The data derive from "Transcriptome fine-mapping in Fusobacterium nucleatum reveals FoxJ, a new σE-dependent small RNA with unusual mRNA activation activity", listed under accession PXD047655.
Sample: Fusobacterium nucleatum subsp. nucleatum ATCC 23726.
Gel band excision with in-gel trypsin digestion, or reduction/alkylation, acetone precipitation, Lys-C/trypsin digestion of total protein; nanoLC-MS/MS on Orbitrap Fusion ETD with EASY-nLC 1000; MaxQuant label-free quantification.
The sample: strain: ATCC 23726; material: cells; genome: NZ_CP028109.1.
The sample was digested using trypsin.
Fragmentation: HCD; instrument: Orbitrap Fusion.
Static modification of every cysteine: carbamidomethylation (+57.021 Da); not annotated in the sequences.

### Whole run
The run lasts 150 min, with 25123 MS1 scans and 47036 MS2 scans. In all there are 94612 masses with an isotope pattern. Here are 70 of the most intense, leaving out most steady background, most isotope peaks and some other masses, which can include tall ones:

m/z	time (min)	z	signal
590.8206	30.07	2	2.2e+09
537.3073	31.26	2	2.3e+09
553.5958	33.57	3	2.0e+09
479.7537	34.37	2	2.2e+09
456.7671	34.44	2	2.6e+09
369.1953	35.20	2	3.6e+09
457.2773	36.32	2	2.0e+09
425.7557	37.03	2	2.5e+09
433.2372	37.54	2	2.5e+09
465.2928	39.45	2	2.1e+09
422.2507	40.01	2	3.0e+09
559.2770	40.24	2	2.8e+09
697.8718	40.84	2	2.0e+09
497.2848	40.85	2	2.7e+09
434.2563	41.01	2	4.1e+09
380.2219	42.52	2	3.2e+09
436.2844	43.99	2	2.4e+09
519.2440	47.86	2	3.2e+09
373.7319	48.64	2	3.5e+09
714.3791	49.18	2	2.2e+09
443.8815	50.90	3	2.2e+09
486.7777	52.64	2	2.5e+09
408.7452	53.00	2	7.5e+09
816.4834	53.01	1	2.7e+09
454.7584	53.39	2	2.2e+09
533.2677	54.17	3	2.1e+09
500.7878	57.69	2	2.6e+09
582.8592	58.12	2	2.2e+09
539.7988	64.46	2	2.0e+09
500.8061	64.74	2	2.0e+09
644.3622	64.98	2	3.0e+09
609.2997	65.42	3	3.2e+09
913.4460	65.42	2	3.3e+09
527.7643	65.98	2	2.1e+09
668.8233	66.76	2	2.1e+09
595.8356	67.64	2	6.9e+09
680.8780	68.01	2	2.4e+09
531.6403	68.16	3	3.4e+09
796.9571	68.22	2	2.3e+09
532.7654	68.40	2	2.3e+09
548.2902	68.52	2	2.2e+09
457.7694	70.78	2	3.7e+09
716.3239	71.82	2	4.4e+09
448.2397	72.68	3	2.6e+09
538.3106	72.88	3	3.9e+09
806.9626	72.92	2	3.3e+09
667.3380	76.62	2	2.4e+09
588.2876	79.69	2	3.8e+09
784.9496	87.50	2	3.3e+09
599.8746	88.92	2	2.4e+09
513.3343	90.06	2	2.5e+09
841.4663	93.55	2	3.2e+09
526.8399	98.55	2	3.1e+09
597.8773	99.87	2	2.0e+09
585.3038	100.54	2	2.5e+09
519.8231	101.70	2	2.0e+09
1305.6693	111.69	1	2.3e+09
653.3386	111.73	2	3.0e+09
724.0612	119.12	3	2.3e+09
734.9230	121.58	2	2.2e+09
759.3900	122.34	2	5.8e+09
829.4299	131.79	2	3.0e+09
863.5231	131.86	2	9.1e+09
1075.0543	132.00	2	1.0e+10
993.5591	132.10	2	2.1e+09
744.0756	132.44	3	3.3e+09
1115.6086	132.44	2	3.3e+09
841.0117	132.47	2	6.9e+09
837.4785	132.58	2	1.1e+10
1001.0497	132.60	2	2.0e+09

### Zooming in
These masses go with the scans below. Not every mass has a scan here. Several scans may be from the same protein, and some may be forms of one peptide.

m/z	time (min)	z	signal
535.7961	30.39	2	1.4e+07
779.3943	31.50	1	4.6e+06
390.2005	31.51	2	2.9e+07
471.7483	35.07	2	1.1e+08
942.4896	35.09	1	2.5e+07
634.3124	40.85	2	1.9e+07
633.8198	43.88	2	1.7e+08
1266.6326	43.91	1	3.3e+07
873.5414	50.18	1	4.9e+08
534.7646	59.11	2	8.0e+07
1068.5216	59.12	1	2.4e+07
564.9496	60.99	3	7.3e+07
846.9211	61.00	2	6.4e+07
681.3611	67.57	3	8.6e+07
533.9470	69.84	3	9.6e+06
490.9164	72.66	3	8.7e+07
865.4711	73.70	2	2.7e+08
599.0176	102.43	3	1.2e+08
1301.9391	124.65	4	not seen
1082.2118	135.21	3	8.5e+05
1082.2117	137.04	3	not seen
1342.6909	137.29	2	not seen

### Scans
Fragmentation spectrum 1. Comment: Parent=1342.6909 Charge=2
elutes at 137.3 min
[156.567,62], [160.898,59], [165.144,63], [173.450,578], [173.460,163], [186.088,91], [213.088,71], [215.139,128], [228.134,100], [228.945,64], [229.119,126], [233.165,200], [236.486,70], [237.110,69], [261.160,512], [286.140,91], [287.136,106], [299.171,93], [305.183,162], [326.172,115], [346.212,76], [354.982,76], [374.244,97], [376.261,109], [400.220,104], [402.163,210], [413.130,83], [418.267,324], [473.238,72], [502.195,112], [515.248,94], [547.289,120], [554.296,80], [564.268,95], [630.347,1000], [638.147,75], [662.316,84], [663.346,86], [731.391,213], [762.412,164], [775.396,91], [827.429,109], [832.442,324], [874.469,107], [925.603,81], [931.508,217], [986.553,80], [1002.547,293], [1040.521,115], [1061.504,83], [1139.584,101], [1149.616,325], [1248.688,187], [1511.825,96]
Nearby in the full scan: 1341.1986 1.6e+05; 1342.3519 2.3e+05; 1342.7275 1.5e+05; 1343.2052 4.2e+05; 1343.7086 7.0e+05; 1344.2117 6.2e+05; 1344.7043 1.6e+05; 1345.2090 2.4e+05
Fragment ions: none made
Proposed sequence: no reliable match
A peptide near this m/z would explain some peaks: IFITNADVAETYVVFAVTTPDIGTK [z=2] - b_2 at 261.160, y_3 at 305.183, b_3 at 374.244, y_4 at 418.267, y_6 at 630.347, y_7 at 731.391, b_7 at 775.396, y_8 at 832.442, b_8 at 874.469, y_9 at 931.508, y_10 at 1002.547, y_11 at 1149.616, y_12 at 1248.688

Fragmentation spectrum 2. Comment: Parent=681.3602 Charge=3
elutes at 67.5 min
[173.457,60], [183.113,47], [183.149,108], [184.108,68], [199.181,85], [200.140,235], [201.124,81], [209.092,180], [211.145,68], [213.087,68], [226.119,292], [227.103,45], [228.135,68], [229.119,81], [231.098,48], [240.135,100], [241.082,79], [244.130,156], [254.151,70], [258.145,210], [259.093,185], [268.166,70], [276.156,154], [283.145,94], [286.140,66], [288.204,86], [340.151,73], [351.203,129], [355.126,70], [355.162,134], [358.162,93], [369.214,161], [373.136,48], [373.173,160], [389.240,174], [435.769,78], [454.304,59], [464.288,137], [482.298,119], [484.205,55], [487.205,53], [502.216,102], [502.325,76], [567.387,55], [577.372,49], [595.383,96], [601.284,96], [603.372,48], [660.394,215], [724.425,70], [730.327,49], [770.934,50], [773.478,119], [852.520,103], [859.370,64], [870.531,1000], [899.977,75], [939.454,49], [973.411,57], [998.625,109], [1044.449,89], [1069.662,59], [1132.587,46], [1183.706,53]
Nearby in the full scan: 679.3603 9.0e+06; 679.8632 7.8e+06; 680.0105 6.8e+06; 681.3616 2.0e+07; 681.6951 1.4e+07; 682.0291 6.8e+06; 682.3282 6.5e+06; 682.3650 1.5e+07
Fragment ions: int(PL-CO) at 183.149, int(AK) at 200.140, int(EV-CO) at 201.124, int(PL) at 211.145, b_2-H2O at 226.119, b_2-NH3 at 227.103, int(EV) at 229.119, int(EE-CO) at 231.098, int(EE-H2O) at 241.082, b_2 at 244.130, y_2-H2O at 258.145, int(EE) at 259.093, int(PLG) at 268.166, y_2 at 276.156, int(EEV-H2O) at 340.151, int(EEN-H2O) at 355.126, b_3-H2O at 355.162, int(EEV) at 358.162, int(PLGT) at 369.214, int(EEN) at 373.136, b_3 at 373.173, y_3 at 389.240, y_8(2+) at 435.769, int(PLGTI) at 482.298, b_4-H2O at 484.205, b_8(2+) at 487.205, b_4 at 502.216, y_4 at 502.325, int(PLGTIL) at 595.383, b_5 at 601.284, y_5 at 603.372, y_6 at 660.394, b_6 at 730.327, y_14(2+) at 770.934, y_7 at 773.478, y_8-H2O at 852.520, b_7 at 859.370, y_8 at 870.531, y_16(2+) at 899.977, b_8 at 973.411, y_9 at 998.625, b_9 at 1044.449, y_10 at 1069.662, y_11 at 1183.706
Proposed sequence: DKEEVEENAKPLGTILEK (99%)

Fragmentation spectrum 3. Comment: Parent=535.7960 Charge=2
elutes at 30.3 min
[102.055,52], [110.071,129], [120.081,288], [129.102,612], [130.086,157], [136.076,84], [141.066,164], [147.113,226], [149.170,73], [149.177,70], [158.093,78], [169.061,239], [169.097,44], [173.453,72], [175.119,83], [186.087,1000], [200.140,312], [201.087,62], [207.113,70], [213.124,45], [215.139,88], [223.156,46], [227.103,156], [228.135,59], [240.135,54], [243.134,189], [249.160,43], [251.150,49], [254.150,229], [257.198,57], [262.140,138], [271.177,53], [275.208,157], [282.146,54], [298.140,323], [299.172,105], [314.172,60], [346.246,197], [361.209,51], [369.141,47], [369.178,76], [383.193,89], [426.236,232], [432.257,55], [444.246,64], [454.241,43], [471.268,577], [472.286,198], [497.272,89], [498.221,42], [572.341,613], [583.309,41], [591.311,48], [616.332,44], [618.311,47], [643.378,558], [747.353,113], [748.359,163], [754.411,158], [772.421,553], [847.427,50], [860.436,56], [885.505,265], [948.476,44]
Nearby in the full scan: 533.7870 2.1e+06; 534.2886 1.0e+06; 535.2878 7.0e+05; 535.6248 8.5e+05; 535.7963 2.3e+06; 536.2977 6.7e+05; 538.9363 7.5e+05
Fragment ions: imm(E) at 102.055, y_1-H2O at 129.102, y_1-NH3 at 130.086, y_1 at 147.113, a_2 at 158.093, b_2-NH3 at 169.061, int(AP) at 169.097, b_2 at 186.087, int(AK) at 200.140, int(EA) at 201.087, int(IE-CO) at 215.139, int(PE) at 227.103, int(NI) at 228.135, int(IE) at 243.134, y_2-H2O at 257.198, a_3 at 271.177, y_2 at 275.208, b_3-NH3 at 282.146, int(EAP) at 298.140, b_3 at 299.172, int(IEA) at 314.172, y_3 at 346.246, int(APEA) at 369.178, int(PEAK) at 426.236, y_5 at 572.341, y_6 at 643.378, y_7-H2O at 754.411, y_7 at 772.421, y_8 at 885.505
Proposed sequence: ANIEAPEAKK (99%)

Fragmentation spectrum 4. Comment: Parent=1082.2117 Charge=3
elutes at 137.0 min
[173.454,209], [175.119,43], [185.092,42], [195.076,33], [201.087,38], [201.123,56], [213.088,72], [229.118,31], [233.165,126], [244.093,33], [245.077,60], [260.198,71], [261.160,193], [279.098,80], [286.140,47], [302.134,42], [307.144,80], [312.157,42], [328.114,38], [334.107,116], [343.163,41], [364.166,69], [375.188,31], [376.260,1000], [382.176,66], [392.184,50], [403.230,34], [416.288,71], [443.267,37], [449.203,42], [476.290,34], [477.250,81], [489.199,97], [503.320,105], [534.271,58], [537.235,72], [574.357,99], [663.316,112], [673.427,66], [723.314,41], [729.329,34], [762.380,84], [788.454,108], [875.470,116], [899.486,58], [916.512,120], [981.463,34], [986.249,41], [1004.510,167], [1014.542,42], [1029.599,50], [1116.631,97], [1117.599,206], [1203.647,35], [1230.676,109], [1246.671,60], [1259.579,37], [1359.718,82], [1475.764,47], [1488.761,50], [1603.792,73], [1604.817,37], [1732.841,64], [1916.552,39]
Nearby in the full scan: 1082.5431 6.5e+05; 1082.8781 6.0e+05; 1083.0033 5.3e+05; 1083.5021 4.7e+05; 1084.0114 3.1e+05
Fragment ions: a_2 at 233.165, y_2 at 260.198, b_2 at 261.160, int(DVA) at 286.140, int(TAE) at 302.134, int(QDV) at 343.163, int(TTTA) at 375.188, y_4 at 416.288, b_4-H2O at 443.267, int(PDFE) at 489.199, y_5 at 503.320, y_6 at 574.357, y_7 at 673.427, y_8 at 788.454, y_9-NH3 at 899.486, y_9 at 916.512, y_10 at 1029.599, y_11 at 1116.631, y_14 at 1475.764, y_15 at 1604.817
Proposed sequence: FLISFPDFEGITTTAETEESIQDVASGVIK (90%)

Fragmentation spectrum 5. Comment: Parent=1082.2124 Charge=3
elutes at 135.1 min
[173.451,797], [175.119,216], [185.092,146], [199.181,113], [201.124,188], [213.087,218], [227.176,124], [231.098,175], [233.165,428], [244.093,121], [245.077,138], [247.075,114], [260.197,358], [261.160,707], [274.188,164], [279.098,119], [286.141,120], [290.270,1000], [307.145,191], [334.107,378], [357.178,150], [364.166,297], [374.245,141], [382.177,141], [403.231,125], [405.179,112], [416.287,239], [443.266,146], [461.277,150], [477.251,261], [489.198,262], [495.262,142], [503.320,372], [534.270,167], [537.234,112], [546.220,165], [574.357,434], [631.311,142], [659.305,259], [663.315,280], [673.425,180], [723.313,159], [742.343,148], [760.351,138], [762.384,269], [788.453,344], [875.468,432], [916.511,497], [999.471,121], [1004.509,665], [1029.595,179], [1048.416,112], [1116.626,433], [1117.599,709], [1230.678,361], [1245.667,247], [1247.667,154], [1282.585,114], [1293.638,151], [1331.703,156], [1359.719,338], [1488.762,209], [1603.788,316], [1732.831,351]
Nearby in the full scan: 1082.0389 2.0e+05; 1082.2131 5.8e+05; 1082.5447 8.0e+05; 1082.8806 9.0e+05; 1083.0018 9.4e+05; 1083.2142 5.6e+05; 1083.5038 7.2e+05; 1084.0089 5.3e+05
Same precursor as scan 4, but 2 min earlier. Recurring here: that scan's y_4, y_5, y_6, y_7, y_8, y_9, y_10 and y_11.
Fragment ions: a_2 at 233.165, y_2 at 260.197, b_2 at 261.160, int(DVA) at 286.141, int(IQD) at 357.178, b_3 at 374.245, y_4 at 416.287, b_4-H2O at 443.266, b_4 at 461.277, int(PDFE) at 489.198, y_5 at 503.320, int(PDFEG) at 546.220, y_6 at 574.357, int(PDFEGI) at 659.305, y_7 at 673.425, y_8 at 788.453, y_9 at 916.511, y_10 at 1029.595, y_11 at 1116.626, y_12 at 1245.667
Proposed sequence: FLISFPDFEGITTTAETEESIQDVASGVIK (90%)

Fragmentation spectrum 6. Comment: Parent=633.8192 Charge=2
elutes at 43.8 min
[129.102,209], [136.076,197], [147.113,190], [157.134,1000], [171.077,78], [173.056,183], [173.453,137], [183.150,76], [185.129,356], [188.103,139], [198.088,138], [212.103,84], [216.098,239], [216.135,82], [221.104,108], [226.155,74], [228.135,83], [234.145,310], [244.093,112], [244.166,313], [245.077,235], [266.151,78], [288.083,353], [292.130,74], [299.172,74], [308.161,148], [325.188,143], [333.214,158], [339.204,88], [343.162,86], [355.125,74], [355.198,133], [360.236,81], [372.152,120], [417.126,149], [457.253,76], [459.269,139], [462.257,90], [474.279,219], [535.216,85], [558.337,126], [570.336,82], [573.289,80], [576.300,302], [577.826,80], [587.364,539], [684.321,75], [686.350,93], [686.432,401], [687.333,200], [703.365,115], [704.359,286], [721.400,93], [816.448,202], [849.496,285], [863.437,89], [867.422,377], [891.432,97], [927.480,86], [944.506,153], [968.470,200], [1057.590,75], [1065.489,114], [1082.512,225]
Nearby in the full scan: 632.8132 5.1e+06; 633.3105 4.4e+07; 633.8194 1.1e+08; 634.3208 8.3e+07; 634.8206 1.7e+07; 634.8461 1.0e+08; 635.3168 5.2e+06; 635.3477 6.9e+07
Fragment ions: y_1-H2O at 129.102, imm(Y) at 136.076, y_1 at 147.113, a_2 at 157.134, b_2 at 185.129, y_2-H2O at 216.135, y_2 at 234.145, b_3 at 299.172, y_3 at 333.214, int(NEV) at 343.162, int(QNE) at 372.152, y_4 at 462.257, int(YQNE) at 535.216, y_5 at 576.300, y_6-H2O at 686.350, y_6-NH3 at 687.333, y_6 at 704.359, y_7 at 867.422, y_8 at 968.470, y_9-NH3 at 1065.489, y_9 at 1082.512
Proposed sequence: ALNTYQNEVSK (99%)

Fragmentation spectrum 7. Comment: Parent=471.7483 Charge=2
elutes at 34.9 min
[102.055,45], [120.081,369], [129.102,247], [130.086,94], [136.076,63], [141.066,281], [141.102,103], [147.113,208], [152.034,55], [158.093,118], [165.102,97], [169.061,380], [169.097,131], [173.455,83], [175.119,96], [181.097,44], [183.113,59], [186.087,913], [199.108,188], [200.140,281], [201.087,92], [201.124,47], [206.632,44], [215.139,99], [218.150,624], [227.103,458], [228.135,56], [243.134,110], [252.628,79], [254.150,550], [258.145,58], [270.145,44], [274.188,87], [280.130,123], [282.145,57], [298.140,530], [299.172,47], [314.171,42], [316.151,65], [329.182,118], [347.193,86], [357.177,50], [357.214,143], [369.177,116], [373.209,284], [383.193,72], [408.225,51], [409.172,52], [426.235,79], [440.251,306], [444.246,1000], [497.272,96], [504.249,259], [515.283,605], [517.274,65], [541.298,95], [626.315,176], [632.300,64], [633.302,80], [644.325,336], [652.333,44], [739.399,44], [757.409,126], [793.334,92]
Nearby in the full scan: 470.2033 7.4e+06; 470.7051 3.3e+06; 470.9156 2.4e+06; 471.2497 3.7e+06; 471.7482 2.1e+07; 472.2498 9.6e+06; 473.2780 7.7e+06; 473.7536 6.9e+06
Compared with scan 3, the neutral mass is about 128.10 Da lighter. Shared peaks include that scan's b_2, b_3 and y_1. Shifted by that mass: scan 3's y_3 to 218.150 (y_2 here), y_5 to 444.246 (y_4 here), y_6 to 515.283 (y_5 here), y_7 to 644.325 (y_6 here), y_8 to 757.409 (y_7 here).
Fragment ions: imm(E) at 102.055, y_1-H2O at 129.102, y_1-NH3 at 130.086, int(AP-CO) at 141.102, y_1 at 147.113, a_2 at 158.093, b_2-NH3 at 169.061, int(AP) at 169.097, b_2 at 186.087, int(PE-CO) at 199.108, y_2-H2O at 200.140, int(EA) at 201.087, y_2-NH3 at 201.124, int(IE-CO) at 215.139, y_2 at 218.150, int(PE) at 227.103, int(NI) at 228.135, int(IE) at 243.134, y_5(2+) at 258.145, int(EAP-H2O) at 280.130, b_3-NH3 at 282.145, int(EAP) at 298.140, b_3 at 299.172, int(IEA) at 314.171, y_3-H2O at 329.182, y_3 at 347.193, int(NIE) at 357.177, int(APEA) at 369.177, y_4-H2O at 426.235, y_4 at 444.246, y_5-H2O at 497.272, y_5 at 515.283, y_6-H2O at 626.315, y_6 at 644.325, y_7-H2O at 739.399, y_7 at 757.409
Proposed sequence: ANIEAPEAK (99%)

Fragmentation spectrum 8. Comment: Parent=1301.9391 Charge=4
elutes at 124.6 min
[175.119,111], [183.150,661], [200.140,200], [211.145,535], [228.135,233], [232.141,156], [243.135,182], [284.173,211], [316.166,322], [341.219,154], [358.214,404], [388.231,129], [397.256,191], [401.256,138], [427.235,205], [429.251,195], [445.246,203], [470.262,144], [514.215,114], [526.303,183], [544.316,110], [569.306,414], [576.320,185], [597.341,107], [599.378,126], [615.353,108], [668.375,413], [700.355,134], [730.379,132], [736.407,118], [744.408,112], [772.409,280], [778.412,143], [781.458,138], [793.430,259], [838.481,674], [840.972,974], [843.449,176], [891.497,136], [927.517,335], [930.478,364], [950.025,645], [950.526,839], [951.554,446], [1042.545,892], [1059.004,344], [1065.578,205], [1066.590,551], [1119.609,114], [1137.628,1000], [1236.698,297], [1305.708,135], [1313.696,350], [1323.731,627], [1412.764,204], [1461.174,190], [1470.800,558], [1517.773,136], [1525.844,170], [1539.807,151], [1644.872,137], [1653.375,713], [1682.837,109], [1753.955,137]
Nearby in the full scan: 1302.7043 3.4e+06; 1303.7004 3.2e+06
Fragment ions: none made
Proposed sequence: no reliable match

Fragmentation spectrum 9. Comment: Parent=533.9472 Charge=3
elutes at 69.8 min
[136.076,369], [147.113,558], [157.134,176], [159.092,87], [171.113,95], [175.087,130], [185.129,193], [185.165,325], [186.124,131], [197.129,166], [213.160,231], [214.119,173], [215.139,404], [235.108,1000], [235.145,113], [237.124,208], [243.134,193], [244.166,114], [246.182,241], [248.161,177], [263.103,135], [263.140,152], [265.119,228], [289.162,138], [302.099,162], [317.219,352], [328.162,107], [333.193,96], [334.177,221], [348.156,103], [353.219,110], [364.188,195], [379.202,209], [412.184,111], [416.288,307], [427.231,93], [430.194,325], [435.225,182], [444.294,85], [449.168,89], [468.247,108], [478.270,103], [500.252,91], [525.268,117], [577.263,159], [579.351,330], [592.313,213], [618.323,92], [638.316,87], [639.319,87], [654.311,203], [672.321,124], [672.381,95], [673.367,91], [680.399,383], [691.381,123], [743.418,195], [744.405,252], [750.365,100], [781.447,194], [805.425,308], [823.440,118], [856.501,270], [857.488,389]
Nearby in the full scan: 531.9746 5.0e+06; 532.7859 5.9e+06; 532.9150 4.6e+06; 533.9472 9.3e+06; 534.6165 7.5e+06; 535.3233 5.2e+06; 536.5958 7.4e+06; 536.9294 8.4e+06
Fragment ions: imm(Y) at 136.076, y_1 at 147.113, a_2 at 215.139, b_2 at 243.134, y_2 at 246.182, b_5-H2O(2+) at 263.140, int(DGE) at 302.099, y_3 at 317.219, int(YVA) at 334.177, b_3-H2O at 353.219, int(TYV) at 364.188, y_4 at 416.288, int(KDGE) at 430.194, int(TYVA) at 435.225, int(DGEF) at 449.168, b_4-H2O at 468.247, b_5-H2O at 525.268, y_5 at 579.351, b_6-H2O at 654.311, b_6 at 672.321, y_6 at 680.399, y_7 at 781.447
Proposed sequence: ELKDGEFTTYVAVK (99%)
Probable second peptide in the scan: DFNVNVMTK [z=2] - y_2 at 248.161, b_2 at 263.103, y_3 at 379.202, y_4 at 478.270, y_5 at 592.313, y_6 at 691.381, y_7 at 805.425

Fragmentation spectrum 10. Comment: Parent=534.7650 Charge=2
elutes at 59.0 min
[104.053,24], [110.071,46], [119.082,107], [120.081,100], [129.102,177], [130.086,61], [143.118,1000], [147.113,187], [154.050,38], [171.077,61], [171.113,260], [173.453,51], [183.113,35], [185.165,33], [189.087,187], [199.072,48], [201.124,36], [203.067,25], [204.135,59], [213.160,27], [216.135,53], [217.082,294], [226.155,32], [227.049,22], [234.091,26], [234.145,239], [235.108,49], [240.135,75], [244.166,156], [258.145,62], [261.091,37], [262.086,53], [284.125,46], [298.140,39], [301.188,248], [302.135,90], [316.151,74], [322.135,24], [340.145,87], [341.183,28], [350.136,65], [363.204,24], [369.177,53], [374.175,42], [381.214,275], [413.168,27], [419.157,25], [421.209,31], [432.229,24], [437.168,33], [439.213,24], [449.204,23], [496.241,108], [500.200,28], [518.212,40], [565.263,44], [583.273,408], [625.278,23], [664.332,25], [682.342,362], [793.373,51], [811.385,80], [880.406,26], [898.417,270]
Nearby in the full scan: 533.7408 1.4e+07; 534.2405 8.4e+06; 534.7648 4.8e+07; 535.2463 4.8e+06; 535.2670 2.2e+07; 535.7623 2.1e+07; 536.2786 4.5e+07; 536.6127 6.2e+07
Fragment ions: imm(F) at 120.081, y_1-H2O at 129.102, y_1-NH3 at 130.086, a_2 at 143.118, y_1 at 147.113, b_2 at 171.113, int(LS-H2O) at 183.113, int(SE-CO) at 189.087, int(SE-H2O) at 199.072, int(LS) at 201.124, int(SD) at 203.067, y_2-H2O at 216.135, int(SE) at 217.082, y_2 at 234.145, int(FS) at 235.108, b_3-H2O at 240.135, b_3 at 258.145, int(VSD-H2O) at 284.125, int(SEV-H2O) at 298.140, int(VSD) at 302.135, int(SEV) at 316.151, int(SDF) at 350.136, y_3-H2O at 363.204, b_4-H2O at 369.177, y_3 at 381.214, int(SDFS) at 437.168, int(VSDF) at 449.204, y_4 at 496.241, y_5-H2O at 565.263, y_5 at 583.273, y_6-H2O at 664.332, y_6 at 682.342, y_7-H2O at 793.373, y_7 at 811.385, y_8-H2O at 880.406, y_8 at 898.417
Proposed sequence: GLSEVSDFSK (99%)

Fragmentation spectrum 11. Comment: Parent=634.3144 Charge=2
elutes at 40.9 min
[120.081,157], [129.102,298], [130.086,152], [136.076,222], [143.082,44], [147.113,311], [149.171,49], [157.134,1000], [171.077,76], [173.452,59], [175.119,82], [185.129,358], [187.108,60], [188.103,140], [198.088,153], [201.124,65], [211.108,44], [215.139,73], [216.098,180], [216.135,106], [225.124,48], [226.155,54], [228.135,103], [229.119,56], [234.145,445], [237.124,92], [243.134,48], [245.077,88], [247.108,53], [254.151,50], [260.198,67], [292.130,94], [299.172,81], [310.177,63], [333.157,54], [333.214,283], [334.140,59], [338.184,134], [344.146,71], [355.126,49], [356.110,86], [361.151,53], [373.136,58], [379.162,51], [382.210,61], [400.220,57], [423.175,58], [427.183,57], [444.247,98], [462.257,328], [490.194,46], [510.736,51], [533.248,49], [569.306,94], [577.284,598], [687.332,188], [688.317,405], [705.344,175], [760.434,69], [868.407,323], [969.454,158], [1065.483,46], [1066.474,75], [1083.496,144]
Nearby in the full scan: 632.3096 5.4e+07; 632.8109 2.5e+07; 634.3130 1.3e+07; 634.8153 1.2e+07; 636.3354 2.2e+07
Compared with scan 6, the neutral mass is about 0.99 Da heavier. Shared peaks include scan 6's b_2, b_3, y_1, y_2, y_3 and y_4. Moved by the same mass: scan 6's y_5 to 577.284, y_6 to 705.344, y_7 to 868.407, y_8 to 969.454, y_9 to 1083.496.
Fragment ions: y_1-H2O at 129.102, y_1-NH3 at 130.086, imm(Y) at 136.076, y_1 at 147.113, a_2 at 157.134, b_2 at 185.129, int(VS) at 187.108, int(NT-CO) at 188.103, int(NT-H2O) at 198.088, int(EV-CO) at 201.124, int(EV-H2O) at 211.108, int(NT) at 216.098, y_2-H2O at 216.135, int(LN) at 228.135, int(EV) at 229.119, y_2 at 234.145, int(N(+0.98)E) at 245.077, int(YQ) at 292.130, b_3 at 299.172, y_3 at 333.214, int(N(+0.98)EV) at 344.146, int(QN(+0.98)E-H2O) at 355.126, int(NTY-H2O) at 361.151, int(QN(+0.98)E) at 373.136, int(NTY) at 379.162, b_4-H2O at 382.210, b_4 at 400.220, y_4-H2O at 444.247, y_4 at 462.257, y_9-H2O(2+) at 533.248, y_5 at 577.284, y_6-H2O at 687.332, y_6-NH3 at 688.317, y_6 at 705.344, y_7 at 868.407, y_8 at 969.454, y_9-H2O at 1065.483, y_9-NH3 at 1066.474, y_9 at 1083.496
Proposed sequence: ALNTYQN(+0.98)EVSK (99%)

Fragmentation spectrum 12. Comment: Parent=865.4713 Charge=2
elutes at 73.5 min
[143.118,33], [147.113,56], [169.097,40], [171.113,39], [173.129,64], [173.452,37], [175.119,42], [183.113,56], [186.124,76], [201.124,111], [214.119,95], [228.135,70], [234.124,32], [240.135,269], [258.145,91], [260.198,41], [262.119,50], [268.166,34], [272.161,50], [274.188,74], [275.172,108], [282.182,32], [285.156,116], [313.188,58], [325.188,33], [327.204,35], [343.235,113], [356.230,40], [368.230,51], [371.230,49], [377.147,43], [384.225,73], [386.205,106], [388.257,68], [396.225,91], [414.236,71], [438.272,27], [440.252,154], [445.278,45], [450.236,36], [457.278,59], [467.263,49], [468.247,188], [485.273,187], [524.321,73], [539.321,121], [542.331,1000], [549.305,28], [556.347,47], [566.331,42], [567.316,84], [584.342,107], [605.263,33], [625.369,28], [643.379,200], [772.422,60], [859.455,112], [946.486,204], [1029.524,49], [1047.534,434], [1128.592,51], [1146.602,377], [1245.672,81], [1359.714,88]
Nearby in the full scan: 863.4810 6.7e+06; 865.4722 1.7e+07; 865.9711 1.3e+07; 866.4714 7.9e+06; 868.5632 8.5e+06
Fragment ions: int(GL-CO) at 143.118, y_1 at 147.113, int(GL) at 171.113, a_2 at 173.129, b_2-H2O at 183.113, int(NV-CO) at 186.124, b_2 at 201.124, int(NV) at 214.119, int(LN) at 228.135, b_3-H2O at 240.135, b_3 at 258.145, int(PGL) at 268.166, int(TGL) at 272.161, y_3 at 275.172, int(GLN) at 285.156, int(NVV) at 313.188, int(PGLG) at 325.188, int(LNV) at 327.204, a_4 at 343.235, b_4 at 371.230, int(GLNV) at 384.225, int(TGLN) at 386.205, y_4 at 388.257, int(PGLGA) at 396.225, int(NVVT) at 414.236, y_5 at 445.278, a_5 at 457.278, b_5-H2O at 467.263, b_5-NH3 at 468.247, b_5 at 485.273, y_6 at 542.331, a_6 at 556.347, b_6-H2O at 566.331, b_6-NH3 at 567.316, b_6 at 584.342, y_7-H2O at 625.369, y_7 at 643.379, y_8 at 772.422, y_9 at 859.455, y_10 at 946.486, y_11-H2O at 1029.524, y_11 at 1047.534, y_12-H2O at 1128.592, y_12 at 1146.602, y_13 at 1245.672, y_14 at 1359.714
Proposed sequence: VTGLNVVTSSETPGLGAK (99%)

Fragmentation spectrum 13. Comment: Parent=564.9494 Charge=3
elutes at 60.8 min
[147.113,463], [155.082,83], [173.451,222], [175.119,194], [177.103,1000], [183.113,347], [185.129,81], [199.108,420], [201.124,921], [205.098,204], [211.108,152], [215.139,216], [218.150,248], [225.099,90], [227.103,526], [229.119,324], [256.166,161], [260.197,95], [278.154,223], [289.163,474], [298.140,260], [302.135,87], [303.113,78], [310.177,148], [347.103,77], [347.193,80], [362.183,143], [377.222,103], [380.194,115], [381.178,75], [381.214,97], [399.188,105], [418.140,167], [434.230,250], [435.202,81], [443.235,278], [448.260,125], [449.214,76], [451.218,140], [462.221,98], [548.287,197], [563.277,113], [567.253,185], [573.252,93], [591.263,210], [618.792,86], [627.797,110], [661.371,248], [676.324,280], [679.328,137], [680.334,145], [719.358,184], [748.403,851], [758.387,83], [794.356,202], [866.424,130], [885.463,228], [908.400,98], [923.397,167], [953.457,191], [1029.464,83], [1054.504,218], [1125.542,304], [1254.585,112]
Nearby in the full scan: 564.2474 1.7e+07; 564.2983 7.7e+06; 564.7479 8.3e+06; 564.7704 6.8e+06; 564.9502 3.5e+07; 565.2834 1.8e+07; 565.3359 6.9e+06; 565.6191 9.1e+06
Fragment ions: y_1 at 147.113, a_2 at 201.124, b_2-H2O at 211.108, y_2 at 218.150, b_2 at 229.119, int(PEA) at 298.140, int(EAT) at 302.135, y_3 at 347.193, int(PEAT) at 399.188, y_12(3+) at 451.218, y_4 at 462.221, y_10(2+) at 563.277, y_5-H2O at 573.252, y_5 at 591.263, y_11-H2O(2+) at 618.792, y_11(2+) at 627.797, y_12(2+) at 676.324, y_6 at 719.358, y_7 at 866.424, y_8 at 953.457, y_9 at 1054.504, y_10 at 1125.542, y_11 at 1254.585
Proposed sequence: EVLPEATSFKEDEAK (99%)
Probable second peptide in the scan: GFEDACAVMK [z=2] - b_2 at 205.098, y_2 at 278.154, y_3 at 377.222, y_4 at 448.260, y_6 at 679.328, y_7 at 794.356, y_8 at 923.397

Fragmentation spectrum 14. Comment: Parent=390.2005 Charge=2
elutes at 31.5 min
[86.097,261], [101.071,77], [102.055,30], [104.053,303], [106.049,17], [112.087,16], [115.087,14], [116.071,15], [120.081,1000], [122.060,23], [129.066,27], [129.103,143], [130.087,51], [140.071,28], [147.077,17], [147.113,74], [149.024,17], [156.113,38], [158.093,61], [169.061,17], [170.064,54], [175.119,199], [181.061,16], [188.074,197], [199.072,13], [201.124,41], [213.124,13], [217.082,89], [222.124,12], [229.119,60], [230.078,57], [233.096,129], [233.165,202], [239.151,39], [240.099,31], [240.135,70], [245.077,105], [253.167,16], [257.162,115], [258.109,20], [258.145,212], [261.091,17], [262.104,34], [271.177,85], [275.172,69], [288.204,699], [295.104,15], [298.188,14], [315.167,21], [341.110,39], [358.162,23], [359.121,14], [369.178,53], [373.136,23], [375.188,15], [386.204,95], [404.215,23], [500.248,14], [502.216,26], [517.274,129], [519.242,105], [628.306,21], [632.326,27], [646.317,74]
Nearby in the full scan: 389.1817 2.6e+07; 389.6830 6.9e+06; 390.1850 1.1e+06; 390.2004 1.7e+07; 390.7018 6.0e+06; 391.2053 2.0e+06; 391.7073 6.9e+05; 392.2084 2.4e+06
Fragment ions: imm(L/I) at 86.097, imm(E) at 102.055, imm(F) at 120.081, y_1-H2O at 129.103, y_1-NH3 at 130.087, y_1 at 147.113, a_2 at 233.165, int(EEGG) at 373.136, y_5-NH3 at 502.216, b_4 at 519.242, y_6 at 632.326
Proposed sequence: FLEEGGK (90%)

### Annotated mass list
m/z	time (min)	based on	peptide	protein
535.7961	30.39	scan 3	ANIEAPEAKK	HicB family protein (D5RBM6)
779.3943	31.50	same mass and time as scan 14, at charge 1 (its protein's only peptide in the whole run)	FLEEGGK	B box-type domain-containing protein (A0AAX3MDC7) (rests on one peptide)
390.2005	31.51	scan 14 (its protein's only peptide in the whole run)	FLEEGGK	B box-type domain-containing protein (A0AAX3MDC7) (rests on one peptide)
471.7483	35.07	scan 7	ANIEAPEAK	HicB family protein (D5RBM6)
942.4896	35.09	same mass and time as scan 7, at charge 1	ANIEAPEAK	HicB family protein (D5RBM6)
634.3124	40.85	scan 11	ALNTYQN(+0.98)EVSK	rnfG
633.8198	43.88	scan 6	ALNTYQNEVSK	rnfG
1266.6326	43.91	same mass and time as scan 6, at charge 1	ALNTYQNEVSK	rnfG
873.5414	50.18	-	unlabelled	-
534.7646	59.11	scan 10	GLSEVSDFSK	HicB family protein (D5RBM6)
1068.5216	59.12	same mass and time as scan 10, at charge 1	GLSEVSDFSK	HicB family protein (D5RBM6)
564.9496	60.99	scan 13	EVLPEATSFKEDEAK	rnfG
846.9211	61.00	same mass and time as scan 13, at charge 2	EVLPEATSFKEDEAK	rnfG
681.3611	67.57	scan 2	DKEEVEENAKPLGTILEK	HicB family protein (D5RBM6)
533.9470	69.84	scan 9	ELKDGEFTTYVAVK	HicB family protein (D5RBM6)
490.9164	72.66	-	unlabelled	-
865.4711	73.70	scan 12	VTGLNVVTSSETPGLGAK	rnfG
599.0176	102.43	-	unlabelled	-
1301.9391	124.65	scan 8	unlabelled	-
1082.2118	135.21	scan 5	FLISFPDFEGITTTAETEESIQDVASGVIK	HicB family protein (D5RBM6)
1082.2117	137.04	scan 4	FLISFPDFEGITTTAETEESIQDVASGVIK	HicB family protein (D5RBM6)
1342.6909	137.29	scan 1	unlabelled	-

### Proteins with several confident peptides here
- Scans 2, 3, 4, 5, 7, 9 and 10: 6 peptides of HicB family protein (HMPREF0397_0611, D5RBM6). These scans cover residues 18-47, 56-65, 72-85, 164-173 and 267-284 of its 290 residues.
- Scans 6, 11, 12 and 13: 3 peptides of Ion-translocating oxidoreductase complex subunit G (rnfG, D5RF78). These scans cover residues 48-62, 107-124 and 167-177 of its 177 residues.